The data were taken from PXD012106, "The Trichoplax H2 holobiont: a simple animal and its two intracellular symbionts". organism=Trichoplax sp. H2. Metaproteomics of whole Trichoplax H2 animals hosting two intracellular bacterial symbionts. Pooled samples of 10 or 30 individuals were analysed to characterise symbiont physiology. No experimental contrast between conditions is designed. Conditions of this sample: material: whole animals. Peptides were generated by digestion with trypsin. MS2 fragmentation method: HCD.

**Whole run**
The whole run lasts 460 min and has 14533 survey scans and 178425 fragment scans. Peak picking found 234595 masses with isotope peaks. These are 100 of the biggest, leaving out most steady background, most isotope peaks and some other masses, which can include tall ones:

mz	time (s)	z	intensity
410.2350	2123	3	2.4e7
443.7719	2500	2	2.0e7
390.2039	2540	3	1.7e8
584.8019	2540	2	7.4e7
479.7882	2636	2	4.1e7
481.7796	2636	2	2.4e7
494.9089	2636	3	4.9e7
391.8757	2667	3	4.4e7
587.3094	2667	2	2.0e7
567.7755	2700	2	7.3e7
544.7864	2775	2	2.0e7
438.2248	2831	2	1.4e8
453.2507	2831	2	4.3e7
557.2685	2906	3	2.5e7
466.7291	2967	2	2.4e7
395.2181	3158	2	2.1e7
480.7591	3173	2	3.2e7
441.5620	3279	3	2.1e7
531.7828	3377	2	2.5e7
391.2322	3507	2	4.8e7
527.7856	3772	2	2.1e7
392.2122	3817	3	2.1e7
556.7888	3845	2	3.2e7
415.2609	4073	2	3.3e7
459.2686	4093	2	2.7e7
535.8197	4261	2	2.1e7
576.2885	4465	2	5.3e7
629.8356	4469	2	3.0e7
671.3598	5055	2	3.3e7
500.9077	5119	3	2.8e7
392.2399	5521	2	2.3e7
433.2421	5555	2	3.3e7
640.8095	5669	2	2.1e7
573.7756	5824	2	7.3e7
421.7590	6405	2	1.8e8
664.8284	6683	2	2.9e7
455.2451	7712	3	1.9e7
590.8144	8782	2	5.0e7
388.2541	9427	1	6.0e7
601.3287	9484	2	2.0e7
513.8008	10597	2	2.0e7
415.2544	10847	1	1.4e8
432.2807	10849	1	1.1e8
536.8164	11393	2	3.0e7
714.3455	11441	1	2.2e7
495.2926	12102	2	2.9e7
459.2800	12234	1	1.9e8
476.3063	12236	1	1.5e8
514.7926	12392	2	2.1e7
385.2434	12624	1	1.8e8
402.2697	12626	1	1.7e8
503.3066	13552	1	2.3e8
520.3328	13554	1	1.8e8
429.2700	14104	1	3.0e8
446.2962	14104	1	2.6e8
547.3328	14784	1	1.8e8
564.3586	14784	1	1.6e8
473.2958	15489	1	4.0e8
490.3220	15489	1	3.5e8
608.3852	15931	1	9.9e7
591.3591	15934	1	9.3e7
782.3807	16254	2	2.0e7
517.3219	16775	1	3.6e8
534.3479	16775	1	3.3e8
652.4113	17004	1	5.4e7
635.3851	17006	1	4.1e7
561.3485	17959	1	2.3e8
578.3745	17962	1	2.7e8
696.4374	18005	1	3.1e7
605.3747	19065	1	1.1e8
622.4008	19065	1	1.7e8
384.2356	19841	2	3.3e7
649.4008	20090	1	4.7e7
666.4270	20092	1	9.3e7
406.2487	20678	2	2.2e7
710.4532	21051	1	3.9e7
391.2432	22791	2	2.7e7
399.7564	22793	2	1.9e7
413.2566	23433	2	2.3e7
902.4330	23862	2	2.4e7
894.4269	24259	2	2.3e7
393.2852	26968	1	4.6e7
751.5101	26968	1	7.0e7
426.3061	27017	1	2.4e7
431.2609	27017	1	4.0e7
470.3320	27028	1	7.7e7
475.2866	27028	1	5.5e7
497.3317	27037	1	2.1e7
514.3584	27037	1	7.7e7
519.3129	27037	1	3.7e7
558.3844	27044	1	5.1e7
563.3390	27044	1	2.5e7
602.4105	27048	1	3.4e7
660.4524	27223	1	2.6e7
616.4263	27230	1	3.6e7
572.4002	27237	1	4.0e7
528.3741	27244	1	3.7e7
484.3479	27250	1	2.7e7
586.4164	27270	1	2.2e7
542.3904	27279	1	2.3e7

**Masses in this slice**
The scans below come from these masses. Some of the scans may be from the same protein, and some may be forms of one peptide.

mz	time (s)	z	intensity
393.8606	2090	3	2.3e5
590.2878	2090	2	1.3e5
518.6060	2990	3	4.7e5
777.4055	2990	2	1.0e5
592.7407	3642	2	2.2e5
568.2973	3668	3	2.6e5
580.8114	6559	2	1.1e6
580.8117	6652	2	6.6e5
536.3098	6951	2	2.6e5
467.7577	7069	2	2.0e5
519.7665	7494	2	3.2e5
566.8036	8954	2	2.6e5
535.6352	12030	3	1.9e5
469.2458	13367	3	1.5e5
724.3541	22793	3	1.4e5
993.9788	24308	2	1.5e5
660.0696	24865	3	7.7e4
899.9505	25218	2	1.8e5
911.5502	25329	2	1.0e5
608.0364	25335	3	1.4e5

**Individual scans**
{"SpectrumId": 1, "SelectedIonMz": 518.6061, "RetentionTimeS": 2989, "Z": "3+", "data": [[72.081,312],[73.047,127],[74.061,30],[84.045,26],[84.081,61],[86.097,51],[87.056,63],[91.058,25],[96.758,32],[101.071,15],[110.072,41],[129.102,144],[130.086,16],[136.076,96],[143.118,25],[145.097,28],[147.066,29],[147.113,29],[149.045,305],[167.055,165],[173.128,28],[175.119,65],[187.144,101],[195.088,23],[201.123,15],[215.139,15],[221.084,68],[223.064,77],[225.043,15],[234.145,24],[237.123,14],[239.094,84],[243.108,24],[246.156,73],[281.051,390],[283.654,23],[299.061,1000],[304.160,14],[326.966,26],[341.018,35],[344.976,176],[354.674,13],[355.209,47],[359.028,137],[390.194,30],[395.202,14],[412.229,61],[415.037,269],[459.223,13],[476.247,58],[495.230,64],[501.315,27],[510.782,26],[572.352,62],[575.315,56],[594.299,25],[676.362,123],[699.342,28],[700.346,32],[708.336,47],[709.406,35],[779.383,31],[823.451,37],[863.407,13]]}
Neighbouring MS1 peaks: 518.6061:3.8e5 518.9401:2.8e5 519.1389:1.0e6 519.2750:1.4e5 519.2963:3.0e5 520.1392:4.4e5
Assigned peaks: y1 +K at 147.11, y1^2 at 74.06, y2 +S at 234.15, y4 +NQ at 476.25, y5 +V at 575.32, y6 +T at 676.36, b2 +GH at 195.09, b5 +TQA at 495.23, b6 +V at 594.30, b7 +N at 708.34, b7^2 at 354.67, b8 +A at 779.38, b8^2 at 390.19, y1-H2O at 129.10, y1-NH3 at 130.09, y4-NH3 at 459.22, V immonium at 72.08, Q-NH3 immonium at 84.05, K-NH3 immonium at 84.08, N immonium at 87.06, Q immonium at 101.07, H immonium at 110.07
Peptide candidates:
1. GHTQAVNAVTVNQSK (99%)
Protein: Ribosome biogenesis protein WDR12 homolog (TRIADDRAFT_55049, B3RQN1, Trichoplax adhaerens)
Likely interfering peptide: TLNHANIVR, 2+, precursor 519.30. Ions: y1 at 175.12, b2 at 215.14, y4 at 501.32, y5 at 572.35, y6 at 709.41, y7 at 823.45

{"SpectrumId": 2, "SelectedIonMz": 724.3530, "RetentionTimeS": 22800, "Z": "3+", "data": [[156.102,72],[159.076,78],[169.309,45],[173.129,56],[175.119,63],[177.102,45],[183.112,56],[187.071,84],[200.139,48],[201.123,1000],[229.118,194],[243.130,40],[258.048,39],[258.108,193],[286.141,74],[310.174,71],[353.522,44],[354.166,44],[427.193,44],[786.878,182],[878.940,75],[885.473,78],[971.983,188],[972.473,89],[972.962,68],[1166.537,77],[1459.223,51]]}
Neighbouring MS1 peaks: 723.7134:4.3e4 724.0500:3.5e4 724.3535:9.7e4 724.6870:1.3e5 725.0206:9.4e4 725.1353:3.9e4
Assigned peaks: none
Peptide candidates: unidentified

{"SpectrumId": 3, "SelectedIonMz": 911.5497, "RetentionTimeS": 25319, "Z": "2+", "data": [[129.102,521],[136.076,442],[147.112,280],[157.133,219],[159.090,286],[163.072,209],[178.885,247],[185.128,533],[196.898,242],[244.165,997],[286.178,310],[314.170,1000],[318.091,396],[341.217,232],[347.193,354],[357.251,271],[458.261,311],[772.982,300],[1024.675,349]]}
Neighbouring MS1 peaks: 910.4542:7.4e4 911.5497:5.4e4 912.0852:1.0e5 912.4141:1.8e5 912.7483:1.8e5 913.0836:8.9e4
Assigned peaks: y1 +K at 147.11, y2 +P at 244.17, y3 +L at 357.25, y9 at 1024.68, b2 +IA at 185.13, b3 +E at 314.17, y1-H2O at 129.10, a2 at 157.13, a3 at 286.18, internal-LVQ at 341.22
Peptide candidates:
1. IAELELETLLVQLLPK (90%)
Protein: Cytochrome P450 (TRIADDRAFT_56947, B3RX03, Trichoplax adhaerens)

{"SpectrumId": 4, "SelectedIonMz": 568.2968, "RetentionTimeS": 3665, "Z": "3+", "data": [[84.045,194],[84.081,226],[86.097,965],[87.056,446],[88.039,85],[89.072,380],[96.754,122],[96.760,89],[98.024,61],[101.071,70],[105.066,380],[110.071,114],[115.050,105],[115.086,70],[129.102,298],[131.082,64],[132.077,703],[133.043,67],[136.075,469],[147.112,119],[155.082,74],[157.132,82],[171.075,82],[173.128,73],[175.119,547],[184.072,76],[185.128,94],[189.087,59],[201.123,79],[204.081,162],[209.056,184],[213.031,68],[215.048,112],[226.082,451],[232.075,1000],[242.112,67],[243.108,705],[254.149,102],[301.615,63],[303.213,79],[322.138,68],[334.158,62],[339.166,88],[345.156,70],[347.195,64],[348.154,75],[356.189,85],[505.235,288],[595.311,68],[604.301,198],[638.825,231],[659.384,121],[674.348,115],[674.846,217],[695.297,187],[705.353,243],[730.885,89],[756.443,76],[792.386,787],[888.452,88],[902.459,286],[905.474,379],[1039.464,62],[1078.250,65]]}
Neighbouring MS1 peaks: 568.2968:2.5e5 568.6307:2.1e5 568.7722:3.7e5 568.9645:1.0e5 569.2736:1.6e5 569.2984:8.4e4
Assigned peaks: y1 +R at 175.12, y2 +K at 303.21, y5 +EQV at 659.38, y7 +NE at 902.46, y10^2 +TSV at 595.31, y11^2 +S at 638.83, y12^2 +A at 674.35, y13^2 +I at 730.89, b2 +NQ at 243.11, b3 +I at 356.19, b2-NH3 at 226.08, b3-NH3 at 339.17, a1 at 87.06, E-H2O immonium at 84.05, K-NH3 immonium at 84.08, L/I immonium at 86.10, Q immonium at 101.07
Peptide candidates:
1. NQIASTSVNEEQVKR (99%)
Protein: Importin N-terminal domain-containing protein (TRIADDRAFT_32548, B3SB56, Trichoplax adhaerens)
Likely interfering peptide: AC(cam)ISTVGASDR, 2+, precursor 568.77. Ions: b2 at 232.08, b3 at 345.16, y5 at 505.24, y6 at 604.30, y7 at 705.35, y8 at 792.39

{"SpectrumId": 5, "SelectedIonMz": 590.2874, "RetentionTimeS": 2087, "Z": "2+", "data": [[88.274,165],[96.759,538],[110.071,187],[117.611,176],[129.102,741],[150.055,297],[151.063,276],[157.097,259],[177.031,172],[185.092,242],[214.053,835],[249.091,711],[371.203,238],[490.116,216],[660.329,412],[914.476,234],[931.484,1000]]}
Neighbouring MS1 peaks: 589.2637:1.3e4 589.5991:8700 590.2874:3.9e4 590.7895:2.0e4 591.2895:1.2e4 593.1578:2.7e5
Assigned peaks: y3 +HSK at 371.20, y6 +STT at 660.33, y9 +GTL at 931.48, b2 +TM(ox) at 249.09, y1-H2O at 129.10, y9-NH3 at 914.48, b2-CH4SO at 185.09, H immonium at 110.07
Peptide candidates:
1. TM(ox)GTLSTTHSK (90%)
Protein: (S)-3-amino-2-methylpropionate transaminase (TRIADDRAFT_60215, B3S7M1, Trichoplax adhaerens)

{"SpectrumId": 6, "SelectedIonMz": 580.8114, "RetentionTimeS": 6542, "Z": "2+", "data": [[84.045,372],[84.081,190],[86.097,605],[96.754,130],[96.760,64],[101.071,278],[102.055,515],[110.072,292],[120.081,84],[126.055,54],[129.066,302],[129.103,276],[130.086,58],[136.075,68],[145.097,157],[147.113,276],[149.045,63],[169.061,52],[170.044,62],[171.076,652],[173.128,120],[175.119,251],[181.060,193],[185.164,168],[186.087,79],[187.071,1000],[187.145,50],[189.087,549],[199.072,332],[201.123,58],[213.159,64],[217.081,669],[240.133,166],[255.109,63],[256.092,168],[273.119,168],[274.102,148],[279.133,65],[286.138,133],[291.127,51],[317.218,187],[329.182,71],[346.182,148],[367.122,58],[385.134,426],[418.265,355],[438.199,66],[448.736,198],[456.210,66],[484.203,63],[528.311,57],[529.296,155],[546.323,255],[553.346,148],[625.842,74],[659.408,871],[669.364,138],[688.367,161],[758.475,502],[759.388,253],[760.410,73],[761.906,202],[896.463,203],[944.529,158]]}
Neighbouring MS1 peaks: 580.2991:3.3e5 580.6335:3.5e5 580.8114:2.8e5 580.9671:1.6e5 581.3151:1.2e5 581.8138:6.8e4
Assigned peaks: y1 +K at 147.11, y3 +GL at 317.22, y4 +T at 418.27, y5 +Q at 546.32, y6 +L at 659.41, y7 +V at 758.48, b2 +ES at 217.08, b3 +G at 274.10, y1-H2O at 129.10, y1-NH3 at 130.09, y5-H2O at 528.31, y5-NH3 at 529.30, b2-H2O at 199.07, b3-H2O at 256.09, b4-H2O at 385.13, b5-H2O at 484.20, a1 at 102.06, a2 at 189.09, internal-GE-H2O at 169.06, internal-VL-CO at 185.16, internal-GE at 187.07, internal-VL at 213.16, internal-GEV at 286.14, E-H2O immonium at 84.05, K-NH3 immonium at 84.08, L/I immonium at 86.10, Q immonium at 101.07
Peptide candidates:
1. ESGEVLQTGLK (99%)
Protein: (S)-3-amino-2-methylpropionate transaminase (TRIADDRAFT_60215, B3S7M1, Trichoplax adhaerens)

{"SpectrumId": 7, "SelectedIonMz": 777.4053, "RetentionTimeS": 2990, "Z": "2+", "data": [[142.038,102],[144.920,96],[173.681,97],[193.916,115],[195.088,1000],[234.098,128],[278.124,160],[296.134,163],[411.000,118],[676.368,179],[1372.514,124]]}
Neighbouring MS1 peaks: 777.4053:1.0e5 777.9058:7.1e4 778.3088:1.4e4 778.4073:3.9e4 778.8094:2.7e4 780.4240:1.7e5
Assigned peaks: y6 at 676.37, b2 +GH at 195.09, b3 +T at 296.13, b3-H2O at 278.12
Peptide candidates:
1. GHTQAVNAVTVNQSK (60%)
2. something else (40%)
Protein: Ribosome biogenesis protein WDR12 homolog (TRIADDRAFT_55049, B3RQN1, Trichoplax adhaerens), if the peptide is right

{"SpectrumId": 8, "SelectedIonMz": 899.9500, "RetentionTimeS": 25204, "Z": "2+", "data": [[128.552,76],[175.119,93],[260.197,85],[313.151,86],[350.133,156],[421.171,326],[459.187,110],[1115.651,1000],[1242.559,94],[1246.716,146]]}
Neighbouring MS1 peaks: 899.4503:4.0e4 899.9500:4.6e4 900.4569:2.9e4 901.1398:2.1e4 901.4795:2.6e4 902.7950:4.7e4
Assigned peaks: y1 +R at 175.12, y9 at 1115.65, b3 +SDF at 350.13, b4 +A at 421.17
Peptide candidates:
1. SDFAMMPIILEDFLR picked at isotope +1 (90%)
Protein: Glutamine amidotransferase-like class 1 domain-containing protein 1 (TRIADDRAFT_63511, B3RLJ2, Trichoplax adhaerens)

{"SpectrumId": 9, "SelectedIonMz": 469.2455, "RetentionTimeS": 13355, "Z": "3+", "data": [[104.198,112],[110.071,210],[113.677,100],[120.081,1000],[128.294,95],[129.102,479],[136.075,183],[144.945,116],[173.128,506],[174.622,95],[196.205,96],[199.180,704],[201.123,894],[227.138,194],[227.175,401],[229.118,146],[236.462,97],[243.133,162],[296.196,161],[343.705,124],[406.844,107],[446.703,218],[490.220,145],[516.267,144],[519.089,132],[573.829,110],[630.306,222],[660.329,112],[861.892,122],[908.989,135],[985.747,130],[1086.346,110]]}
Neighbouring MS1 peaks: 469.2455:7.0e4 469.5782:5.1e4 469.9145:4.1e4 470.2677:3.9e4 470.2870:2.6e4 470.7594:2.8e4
Assigned peaks: y4 at 516.27, y6 +GG at 630.31, y8^2 +FD at 446.70, y9^2 +S at 490.22, b2 +LS at 201.12, b3-H2O at 296.20, a2 at 173.13, internal-IL-CO at 199.18, internal-IL at 227.18, H immonium at 110.07, F immonium at 120.08
Peptide candidates:
1. LSILSFDGGFHGR (90%)
Protein: (S)-3-amino-2-methylpropionate transaminase (TRIADDRAFT_60215, B3S7M1, Trichoplax adhaerens)

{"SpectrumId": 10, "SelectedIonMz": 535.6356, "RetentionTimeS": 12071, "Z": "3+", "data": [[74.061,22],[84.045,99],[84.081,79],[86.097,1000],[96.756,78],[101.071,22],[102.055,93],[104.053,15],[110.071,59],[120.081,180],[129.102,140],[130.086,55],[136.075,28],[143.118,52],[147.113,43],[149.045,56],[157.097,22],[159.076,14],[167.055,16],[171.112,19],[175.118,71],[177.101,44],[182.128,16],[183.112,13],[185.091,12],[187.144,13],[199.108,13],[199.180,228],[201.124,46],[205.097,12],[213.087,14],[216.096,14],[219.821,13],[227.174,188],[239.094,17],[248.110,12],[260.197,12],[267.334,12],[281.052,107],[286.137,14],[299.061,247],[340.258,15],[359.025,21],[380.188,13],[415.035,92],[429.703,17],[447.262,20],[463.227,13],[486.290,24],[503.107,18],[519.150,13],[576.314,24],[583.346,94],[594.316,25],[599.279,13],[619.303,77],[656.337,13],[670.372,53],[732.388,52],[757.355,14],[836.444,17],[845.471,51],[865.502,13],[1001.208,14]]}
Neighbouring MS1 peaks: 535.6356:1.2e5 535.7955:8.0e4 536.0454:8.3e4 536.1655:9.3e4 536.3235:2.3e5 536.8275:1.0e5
Assigned peaks: y1 +K at 147.11, y1^2 at 74.06, y2 +L at 260.20, y4 +PE at 486.29, y5 +P at 583.35, y6 +S at 670.37, b3 +LHE at 380.19, b5 +TI at 594.32, b7 +IE at 836.44, y1-H2O at 129.10, y1-NH3 at 130.09, b4-H2O at 463.23, b5-H2O at 576.31, E-H2O immonium at 84.05, K-NH3 immonium at 84.08, L/I immonium at 86.10, E immonium at 102.06, H immonium at 110.07
Peptide candidates:
1. LHETIIEVSPPELK (99%)
Protein: (S)-3-amino-2-methylpropionate transaminase (TRIADDRAFT_60215, B3S7M1, Trichoplax adhaerens)

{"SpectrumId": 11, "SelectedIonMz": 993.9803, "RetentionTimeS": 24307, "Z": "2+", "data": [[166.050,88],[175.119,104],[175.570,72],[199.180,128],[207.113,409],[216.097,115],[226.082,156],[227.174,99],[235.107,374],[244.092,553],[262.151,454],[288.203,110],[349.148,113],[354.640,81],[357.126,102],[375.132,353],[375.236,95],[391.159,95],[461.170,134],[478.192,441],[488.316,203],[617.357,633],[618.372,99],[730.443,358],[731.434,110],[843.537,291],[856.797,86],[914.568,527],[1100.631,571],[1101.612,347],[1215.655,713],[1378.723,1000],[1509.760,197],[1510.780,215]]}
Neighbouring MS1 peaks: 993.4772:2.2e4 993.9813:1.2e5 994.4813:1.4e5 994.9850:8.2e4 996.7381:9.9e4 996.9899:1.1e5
Assigned peaks: y1 +R at 175.12, y2 +S at 262.15, y3 +L at 375.24, y4 +L at 488.32, y5 +E at 617.36, y6 +I at 730.44, y7 +L at 843.54, y8 +A at 914.57, y10 +GE at 1100.63, y11 +D at 1215.66, y12 +Y at 1378.72, y13 +M at 1509.76, b2 +SF at 235.11, b3 +N at 349.15, b4 +E at 478.19, b4-NH3 at 461.17, a2 at 207.11, internal-LI-CO at 199.18, internal-NE-CO at 216.10, internal-NE-H2O at 226.08, internal-LI at 227.17, internal-NE at 244.09, internal-NEM at 375.13, internal-FNE at 391.16
Peptide candidates:
1. SFNEMYDGEALIELLSR (99%)
Protein: Renin receptor (TRIADDRAFT_51292, B3RIE6, Trichoplax adhaerens)

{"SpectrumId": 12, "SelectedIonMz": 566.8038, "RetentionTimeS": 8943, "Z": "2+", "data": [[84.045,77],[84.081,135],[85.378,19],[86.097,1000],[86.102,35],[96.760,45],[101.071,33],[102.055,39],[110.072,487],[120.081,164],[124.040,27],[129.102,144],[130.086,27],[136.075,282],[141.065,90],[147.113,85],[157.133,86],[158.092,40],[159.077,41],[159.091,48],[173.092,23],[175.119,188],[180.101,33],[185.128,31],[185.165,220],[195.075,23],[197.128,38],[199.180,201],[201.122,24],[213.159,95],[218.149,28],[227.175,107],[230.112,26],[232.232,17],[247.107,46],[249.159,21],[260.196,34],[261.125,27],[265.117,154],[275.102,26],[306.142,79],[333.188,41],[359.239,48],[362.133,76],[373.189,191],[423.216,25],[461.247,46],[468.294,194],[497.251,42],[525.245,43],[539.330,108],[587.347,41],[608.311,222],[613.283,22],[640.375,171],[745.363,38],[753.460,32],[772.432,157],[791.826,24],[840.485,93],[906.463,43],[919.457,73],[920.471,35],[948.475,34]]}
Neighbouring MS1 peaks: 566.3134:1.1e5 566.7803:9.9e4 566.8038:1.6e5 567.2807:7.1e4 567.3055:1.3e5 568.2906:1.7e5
Assigned peaks: y1 +R at 175.12, y4 +PPV at 468.29, y5 +A at 539.33, y6 +T at 640.38, y7 +L at 753.46, y8 +S at 840.49, y1-NH3 at 158.09, b2-H2O at 275.10, b3-H2O at 362.13, a1 at 102.06, a2 at 265.12, E-H2O immonium at 84.05, L/I immonium at 86.10, Y immonium at 136.08
Peptide candidates:
1. EYSLTAPPVR (99%)
Protein: Glutamine amidotransferase-like class 1 domain-containing protein 1 (TRIADDRAFT_63511, B3RLJ2, Trichoplax adhaerens)

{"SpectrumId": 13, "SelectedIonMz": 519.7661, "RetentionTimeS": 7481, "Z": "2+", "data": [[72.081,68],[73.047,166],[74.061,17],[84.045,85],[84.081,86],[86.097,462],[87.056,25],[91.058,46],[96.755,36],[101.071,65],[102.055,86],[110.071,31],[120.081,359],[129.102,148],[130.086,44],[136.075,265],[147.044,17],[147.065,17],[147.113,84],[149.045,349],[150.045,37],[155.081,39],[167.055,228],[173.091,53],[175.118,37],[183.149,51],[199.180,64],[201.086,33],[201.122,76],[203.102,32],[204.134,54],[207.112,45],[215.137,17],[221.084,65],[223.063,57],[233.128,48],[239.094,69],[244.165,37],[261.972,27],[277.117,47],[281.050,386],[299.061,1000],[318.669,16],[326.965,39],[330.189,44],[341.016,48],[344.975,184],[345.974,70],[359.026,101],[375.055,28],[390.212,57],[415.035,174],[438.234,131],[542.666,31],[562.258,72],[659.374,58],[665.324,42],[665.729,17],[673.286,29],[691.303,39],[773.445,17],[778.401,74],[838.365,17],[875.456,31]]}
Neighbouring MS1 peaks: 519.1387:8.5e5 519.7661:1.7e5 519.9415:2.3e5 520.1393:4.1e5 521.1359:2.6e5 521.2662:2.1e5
Assigned peaks: y1 +K at 147.11, y5 at 665.32, y6 +L at 778.40, y7 +P at 875.46, y7^2 at 438.23, y1-H2O at 129.10, y1-NH3 at 130.09, a2 at 233.13, E-H2O immonium at 84.05, K-NH3 immonium at 84.08, L/I immonium at 86.10, N immonium at 87.06, Q immonium at 101.07, E immonium at 102.06, F immonium at 120.08, Y immonium at 136.08
Peptide candidates:
1. YPLENFQK (99%)
Protein: (S)-3-amino-2-methylpropionate transaminase (TRIADDRAFT_60215, B3S7M1, Trichoplax adhaerens)

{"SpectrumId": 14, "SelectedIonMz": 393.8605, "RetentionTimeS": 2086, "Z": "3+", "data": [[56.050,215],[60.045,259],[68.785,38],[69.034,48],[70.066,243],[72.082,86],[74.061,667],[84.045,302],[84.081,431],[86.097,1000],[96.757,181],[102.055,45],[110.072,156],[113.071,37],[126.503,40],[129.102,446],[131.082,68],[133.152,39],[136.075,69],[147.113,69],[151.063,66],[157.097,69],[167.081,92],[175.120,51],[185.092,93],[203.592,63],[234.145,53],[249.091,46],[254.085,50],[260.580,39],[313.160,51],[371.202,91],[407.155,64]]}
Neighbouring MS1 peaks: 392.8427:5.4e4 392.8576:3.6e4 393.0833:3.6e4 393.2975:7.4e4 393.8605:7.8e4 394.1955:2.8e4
Assigned peaks: y1 +K at 147.11, y1^2 at 74.06, y2 +S at 234.15, y3 +H at 371.20, b2 +TM(ox) at 249.09, b4 +GT at 407.16, y1-H2O at 129.10, b2-CH4SO at 185.09, S immonium at 60.05, K-NH3 immonium at 84.08, L/I immonium at 86.10, H immonium at 110.07
Peptide candidates:
1. TM(ox)GTLSTTHSK (95%)
Protein: (S)-3-amino-2-methylpropionate transaminase (TRIADDRAFT_60215, B3S7M1, Trichoplax adhaerens)

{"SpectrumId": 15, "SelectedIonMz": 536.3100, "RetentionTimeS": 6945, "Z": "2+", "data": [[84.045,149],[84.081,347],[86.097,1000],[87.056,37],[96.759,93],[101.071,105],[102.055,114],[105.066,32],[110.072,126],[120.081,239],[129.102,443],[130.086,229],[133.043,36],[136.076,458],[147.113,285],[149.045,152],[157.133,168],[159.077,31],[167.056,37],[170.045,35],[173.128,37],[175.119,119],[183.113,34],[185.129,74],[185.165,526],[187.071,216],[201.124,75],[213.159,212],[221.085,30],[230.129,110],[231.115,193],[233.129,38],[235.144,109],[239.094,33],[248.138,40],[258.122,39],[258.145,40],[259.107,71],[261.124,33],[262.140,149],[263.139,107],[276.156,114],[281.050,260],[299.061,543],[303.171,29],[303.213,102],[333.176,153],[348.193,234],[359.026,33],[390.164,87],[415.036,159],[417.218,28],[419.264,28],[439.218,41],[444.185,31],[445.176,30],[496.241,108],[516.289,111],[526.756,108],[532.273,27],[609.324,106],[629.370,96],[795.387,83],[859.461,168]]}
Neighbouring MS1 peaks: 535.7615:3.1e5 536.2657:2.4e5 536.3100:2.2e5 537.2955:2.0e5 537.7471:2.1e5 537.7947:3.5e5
Assigned peaks: y1 +R at 175.12, y3 +QN at 417.22, y4 +V at 516.29, y5 +I at 629.37, y7 +TE at 859.46, b2 +LV at 213.16, a2 at 185.17, E-H2O immonium at 84.05, L/I immonium at 86.10, N immonium at 87.06, Q immonium at 101.07, E immonium at 102.06
Peptide candidates:
1. LVTEIVQNR (98%)
Protein: Importin N-terminal domain-containing protein (TRIADDRAFT_32548, B3SB56, Trichoplax adhaerens)

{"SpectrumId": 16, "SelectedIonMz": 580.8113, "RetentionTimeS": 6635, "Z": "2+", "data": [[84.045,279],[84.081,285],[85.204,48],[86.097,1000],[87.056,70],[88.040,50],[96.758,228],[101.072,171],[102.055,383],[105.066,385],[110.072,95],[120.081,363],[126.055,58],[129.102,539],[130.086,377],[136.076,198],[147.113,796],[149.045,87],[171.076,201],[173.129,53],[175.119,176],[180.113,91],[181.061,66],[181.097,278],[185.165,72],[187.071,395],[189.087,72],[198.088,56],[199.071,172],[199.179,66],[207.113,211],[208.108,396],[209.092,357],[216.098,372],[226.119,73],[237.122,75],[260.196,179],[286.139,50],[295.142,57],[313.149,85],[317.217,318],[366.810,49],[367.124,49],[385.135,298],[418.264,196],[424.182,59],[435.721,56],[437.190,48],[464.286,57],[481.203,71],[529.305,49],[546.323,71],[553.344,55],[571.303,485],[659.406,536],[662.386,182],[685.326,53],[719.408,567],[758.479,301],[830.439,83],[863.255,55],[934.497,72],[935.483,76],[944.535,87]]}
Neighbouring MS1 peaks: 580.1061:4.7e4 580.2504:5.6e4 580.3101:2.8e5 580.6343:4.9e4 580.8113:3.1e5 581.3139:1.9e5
Same precursor as scan 6, but 2 min later. Shared peaks include that scan's y1, y3, y4, y5, y6 and y7.
Assigned peaks: y1 +K at 147.11, y2 +L at 260.20, y3 +G at 317.22, y4 +T at 418.26, y5 +Q at 546.32, y6 +L at 659.41, y7 +V at 758.48, y9 +GE at 944.54, y1-H2O at 129.10, y1-NH3 at 130.09, b2-H2O at 199.07, b4-H2O at 385.14, a1 at 102.06, a2 at 189.09, internal-GEV at 286.14, E-H2O immonium at 84.05, K-NH3 immonium at 84.08, L/I immonium at 86.10, Q immonium at 101.07
Peptide candidates:
1. ESGEVLQTGLK (99%)
Protein: (S)-3-amino-2-methylpropionate transaminase (TRIADDRAFT_60215, B3S7M1, Trichoplax adhaerens)

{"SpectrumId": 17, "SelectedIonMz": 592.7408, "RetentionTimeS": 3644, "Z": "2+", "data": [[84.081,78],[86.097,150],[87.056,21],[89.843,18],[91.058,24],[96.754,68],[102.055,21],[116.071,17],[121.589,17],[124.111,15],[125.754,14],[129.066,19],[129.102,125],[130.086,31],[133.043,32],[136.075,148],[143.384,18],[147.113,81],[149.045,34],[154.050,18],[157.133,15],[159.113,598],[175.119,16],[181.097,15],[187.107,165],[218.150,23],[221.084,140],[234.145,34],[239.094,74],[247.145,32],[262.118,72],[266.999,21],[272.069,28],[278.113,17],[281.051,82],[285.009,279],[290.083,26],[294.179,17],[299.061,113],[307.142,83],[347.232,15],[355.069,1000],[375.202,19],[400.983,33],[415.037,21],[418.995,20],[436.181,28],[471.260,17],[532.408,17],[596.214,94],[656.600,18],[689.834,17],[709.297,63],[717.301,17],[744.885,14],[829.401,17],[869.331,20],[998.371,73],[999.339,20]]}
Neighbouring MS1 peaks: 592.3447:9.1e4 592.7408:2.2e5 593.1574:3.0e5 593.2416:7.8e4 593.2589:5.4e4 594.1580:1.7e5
Assigned peaks: y1 +K at 147.11, y2 +C(cam) at 307.14, y3 +E at 436.18, y4 +C(cam) at 596.21, y5 +L at 709.30, y6 +C(cam) at 869.33, y7 +E at 998.37, b2 +SV at 187.11, y1-H2O at 129.10, y1-NH3 at 130.09, a2 at 159.11, K-NH3 immonium at 84.08, L/I immonium at 86.10, E immonium at 102.06, C(cam) immonium at 133.04
Peptide candidates:
1. SVEC(cam)LC(cam)EC(cam)K (99%)
Protein: Ribosome biogenesis protein WDR12 homolog (TRIADDRAFT_55049, B3RQN1, Trichoplax adhaerens)

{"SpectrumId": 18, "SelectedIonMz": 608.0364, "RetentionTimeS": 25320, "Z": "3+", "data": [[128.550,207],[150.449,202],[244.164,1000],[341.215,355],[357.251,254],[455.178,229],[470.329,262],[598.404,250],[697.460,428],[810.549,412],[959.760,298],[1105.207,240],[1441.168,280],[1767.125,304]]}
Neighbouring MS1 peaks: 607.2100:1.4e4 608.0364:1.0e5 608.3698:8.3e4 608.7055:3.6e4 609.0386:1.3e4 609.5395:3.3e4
Assigned peaks: y2 +PK at 244.16, y3 +L at 357.25, y4 +L at 470.33, y6 +VQ at 697.46, y7 +L at 810.55, internal-LVQ at 341.22
Peptide candidates:
1. IAELELETLLVQLLPK (90%)
Protein: Cytochrome P450 (TRIADDRAFT_56947, B3RX03, Trichoplax adhaerens)

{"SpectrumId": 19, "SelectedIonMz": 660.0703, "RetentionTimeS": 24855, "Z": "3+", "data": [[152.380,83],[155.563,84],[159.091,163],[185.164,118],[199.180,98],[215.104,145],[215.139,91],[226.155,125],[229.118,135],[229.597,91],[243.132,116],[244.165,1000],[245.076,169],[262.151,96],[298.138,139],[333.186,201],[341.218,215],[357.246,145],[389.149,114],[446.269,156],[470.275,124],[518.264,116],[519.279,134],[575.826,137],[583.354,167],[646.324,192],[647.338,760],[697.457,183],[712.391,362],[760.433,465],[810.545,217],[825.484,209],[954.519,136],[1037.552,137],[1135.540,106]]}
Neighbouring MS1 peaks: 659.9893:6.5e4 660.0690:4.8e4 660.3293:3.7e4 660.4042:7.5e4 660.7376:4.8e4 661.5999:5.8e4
Against scan 18, this peptide measures about 156.10 Da heavier. Shared peaks include that scan's y2, y3, y6 and y7.
Assigned peaks: y2 +PK at 244.17, y3 +L at 357.25, y6 +VQL at 697.46, y7 +L at 810.55, b4 at 470.28, b5 +L at 583.35, b6 +E at 712.39, b7 +L at 825.48, b8 +E at 954.52, y2-H2O at 226.16, b9-H2O at 1037.55, b9-H2O^2 at 519.28, b10-H2O^2 at 575.83, internal-TL at 215.14, internal-EL at 243.13, internal-LVQ at 341.22
Peptide candidates:
1. RIAELELETLLVQLLPK (99%)
Protein: Cytochrome P450 (TRIADDRAFT_56947, B3RX03, Trichoplax adhaerens)

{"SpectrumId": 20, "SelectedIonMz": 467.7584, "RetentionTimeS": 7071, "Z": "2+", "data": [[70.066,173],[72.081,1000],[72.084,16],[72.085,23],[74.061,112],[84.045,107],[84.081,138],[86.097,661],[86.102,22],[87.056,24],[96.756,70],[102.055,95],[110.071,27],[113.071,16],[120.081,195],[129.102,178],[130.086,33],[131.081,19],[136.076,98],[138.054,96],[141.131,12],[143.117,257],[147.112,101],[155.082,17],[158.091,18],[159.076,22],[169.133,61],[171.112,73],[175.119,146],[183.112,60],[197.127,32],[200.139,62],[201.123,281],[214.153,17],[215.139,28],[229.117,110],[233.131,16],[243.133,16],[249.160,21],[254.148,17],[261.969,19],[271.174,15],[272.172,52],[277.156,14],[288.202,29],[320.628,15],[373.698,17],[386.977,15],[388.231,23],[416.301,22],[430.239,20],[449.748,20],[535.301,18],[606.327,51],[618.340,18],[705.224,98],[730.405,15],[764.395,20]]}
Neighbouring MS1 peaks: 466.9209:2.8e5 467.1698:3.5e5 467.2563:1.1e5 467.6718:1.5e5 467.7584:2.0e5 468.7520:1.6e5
Assigned peaks: y1 +R at 175.12, y3 +VN at 388.23, y4 +F at 535.30, y5 +A at 606.33, y7 +GT at 764.40, b2 +GL at 171.11, y1-NH3 at 158.09, y7-H2O^2 at 373.70, y8-H2O^2 at 430.24, a2 at 143.12, a3 at 200.14, internal-GT-CO at 131.08, internal-GT at 159.08, V immonium at 72.08, T immonium at 74.06, L/I immonium at 86.10, N immonium at 87.06, F immonium at 120.08
Peptide candidates:
1. GLGTAFVNR (50%)
2. something else (50%)
Protein: Importin N-terminal domain-containing protein (TRIADDRAFT_32548, B3SB56, Trichoplax adhaerens), if the peptide is right

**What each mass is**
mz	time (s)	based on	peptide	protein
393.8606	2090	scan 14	TM(ox)GTLSTTHSK	(S)-3-amino-2-methylpropionate transaminase (B3S7M1)
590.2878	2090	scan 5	TM(ox)GTLSTTHSK	(S)-3-amino-2-methylpropionate transaminase (B3S7M1)
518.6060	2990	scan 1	GHTQAVNAVTVNQSK	TRIADDRAFT_55049
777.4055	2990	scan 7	GHTQAVNAVTVNQSK (uncertain)	TRIADDRAFT_55049, if the peptide is right
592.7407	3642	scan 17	SVEC(cam)LC(cam)EC(cam)K	TRIADDRAFT_55049
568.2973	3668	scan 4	NQIASTSVNEEQVKR	Importin N-terminal domain-containing protein (B3SB56)
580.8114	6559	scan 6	ESGEVLQTGLK	(S)-3-amino-2-methylpropionate transaminase (B3S7M1)
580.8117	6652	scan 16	ESGEVLQTGLK	(S)-3-amino-2-methylpropionate transaminase (B3S7M1)
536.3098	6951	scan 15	LVTEIVQNR	Importin N-terminal domain-containing protein (B3SB56)
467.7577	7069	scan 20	GLGTAFVNR (uncertain)	Importin N-terminal domain-containing protein (B3SB56), if the peptide is right
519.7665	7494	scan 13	YPLENFQK	(S)-3-amino-2-methylpropionate transaminase (B3S7M1)
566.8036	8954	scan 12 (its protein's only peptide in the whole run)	EYSLTAPPVR	Glutamine amidotransferase-like class 1 domain-containing protein 1 (B3RLJ2) (rests on one peptide)
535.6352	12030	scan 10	LHETIIEVSPPELK	(S)-3-amino-2-methylpropionate transaminase (B3S7M1)
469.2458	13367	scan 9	LSILSFDGGFHGR	(S)-3-amino-2-methylpropionate transaminase (B3S7M1)
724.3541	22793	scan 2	unassigned	-
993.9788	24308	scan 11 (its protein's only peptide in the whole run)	SFNEMYDGEALIELLSR	Renin receptor (B3RIE6) (rests on one peptide)
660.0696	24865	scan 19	RIAELELETLLVQLLPK	Cytochrome P450 (B3RX03)
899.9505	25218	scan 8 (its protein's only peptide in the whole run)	SDFAMMPIILEDFLR picked at isotope +1	Glutamine amidotransferase-like class 1 domain-containing protein 1 (B3RLJ2) (rests on one peptide)
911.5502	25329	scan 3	IAELELETLLVQLLPK	Cytochrome P450 (B3RX03)
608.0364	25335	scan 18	IAELELETLLVQLLPK	Cytochrome P450 (B3RX03)

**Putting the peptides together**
- Scans 1 and 17: 2 peptides of Ribosome biogenesis protein WDR12 homolog (TRIADDRAFT_55049, B3RQN1, Trichoplax adhaerens). These scans cover residues 188-211 of its 432 residues. Scan 7 may belong here too.
- Scans 3, 18 and 19: 2 peptides of Cytochrome P450 (TRIADDRAFT_56947, B3RX03, Trichoplax adhaerens). These scans cover residues 456-472 of its 505 residues.
- Scans 4 and 15: 2 peptides of Importin N-terminal domain-containing protein (TRIADDRAFT_32548, B3SB56, Trichoplax adhaerens). These scans cover residues 712-726 and 783-791 of its 1101 residues. Scan 20 may belong here too.
- Scans 5, 6, 9, 10, 13, 14 and 16: 5 peptides of (S)-3-amino-2-methylpropionate transaminase (TRIADDRAFT_60215, B3S7M1, Trichoplax adhaerens). These scans cover residues 150-163, 215-238, 260-267 and 417-427 of its 507 residues.
- Scans 8 and 12: 2 peptides of Glutamine amidotransferase-like class 1 domain-containing protein 1 (TRIADDRAFT_63511, B3RLJ2, Trichoplax adhaerens). These scans cover residues 141-150 and 156-170 of its 229 residues.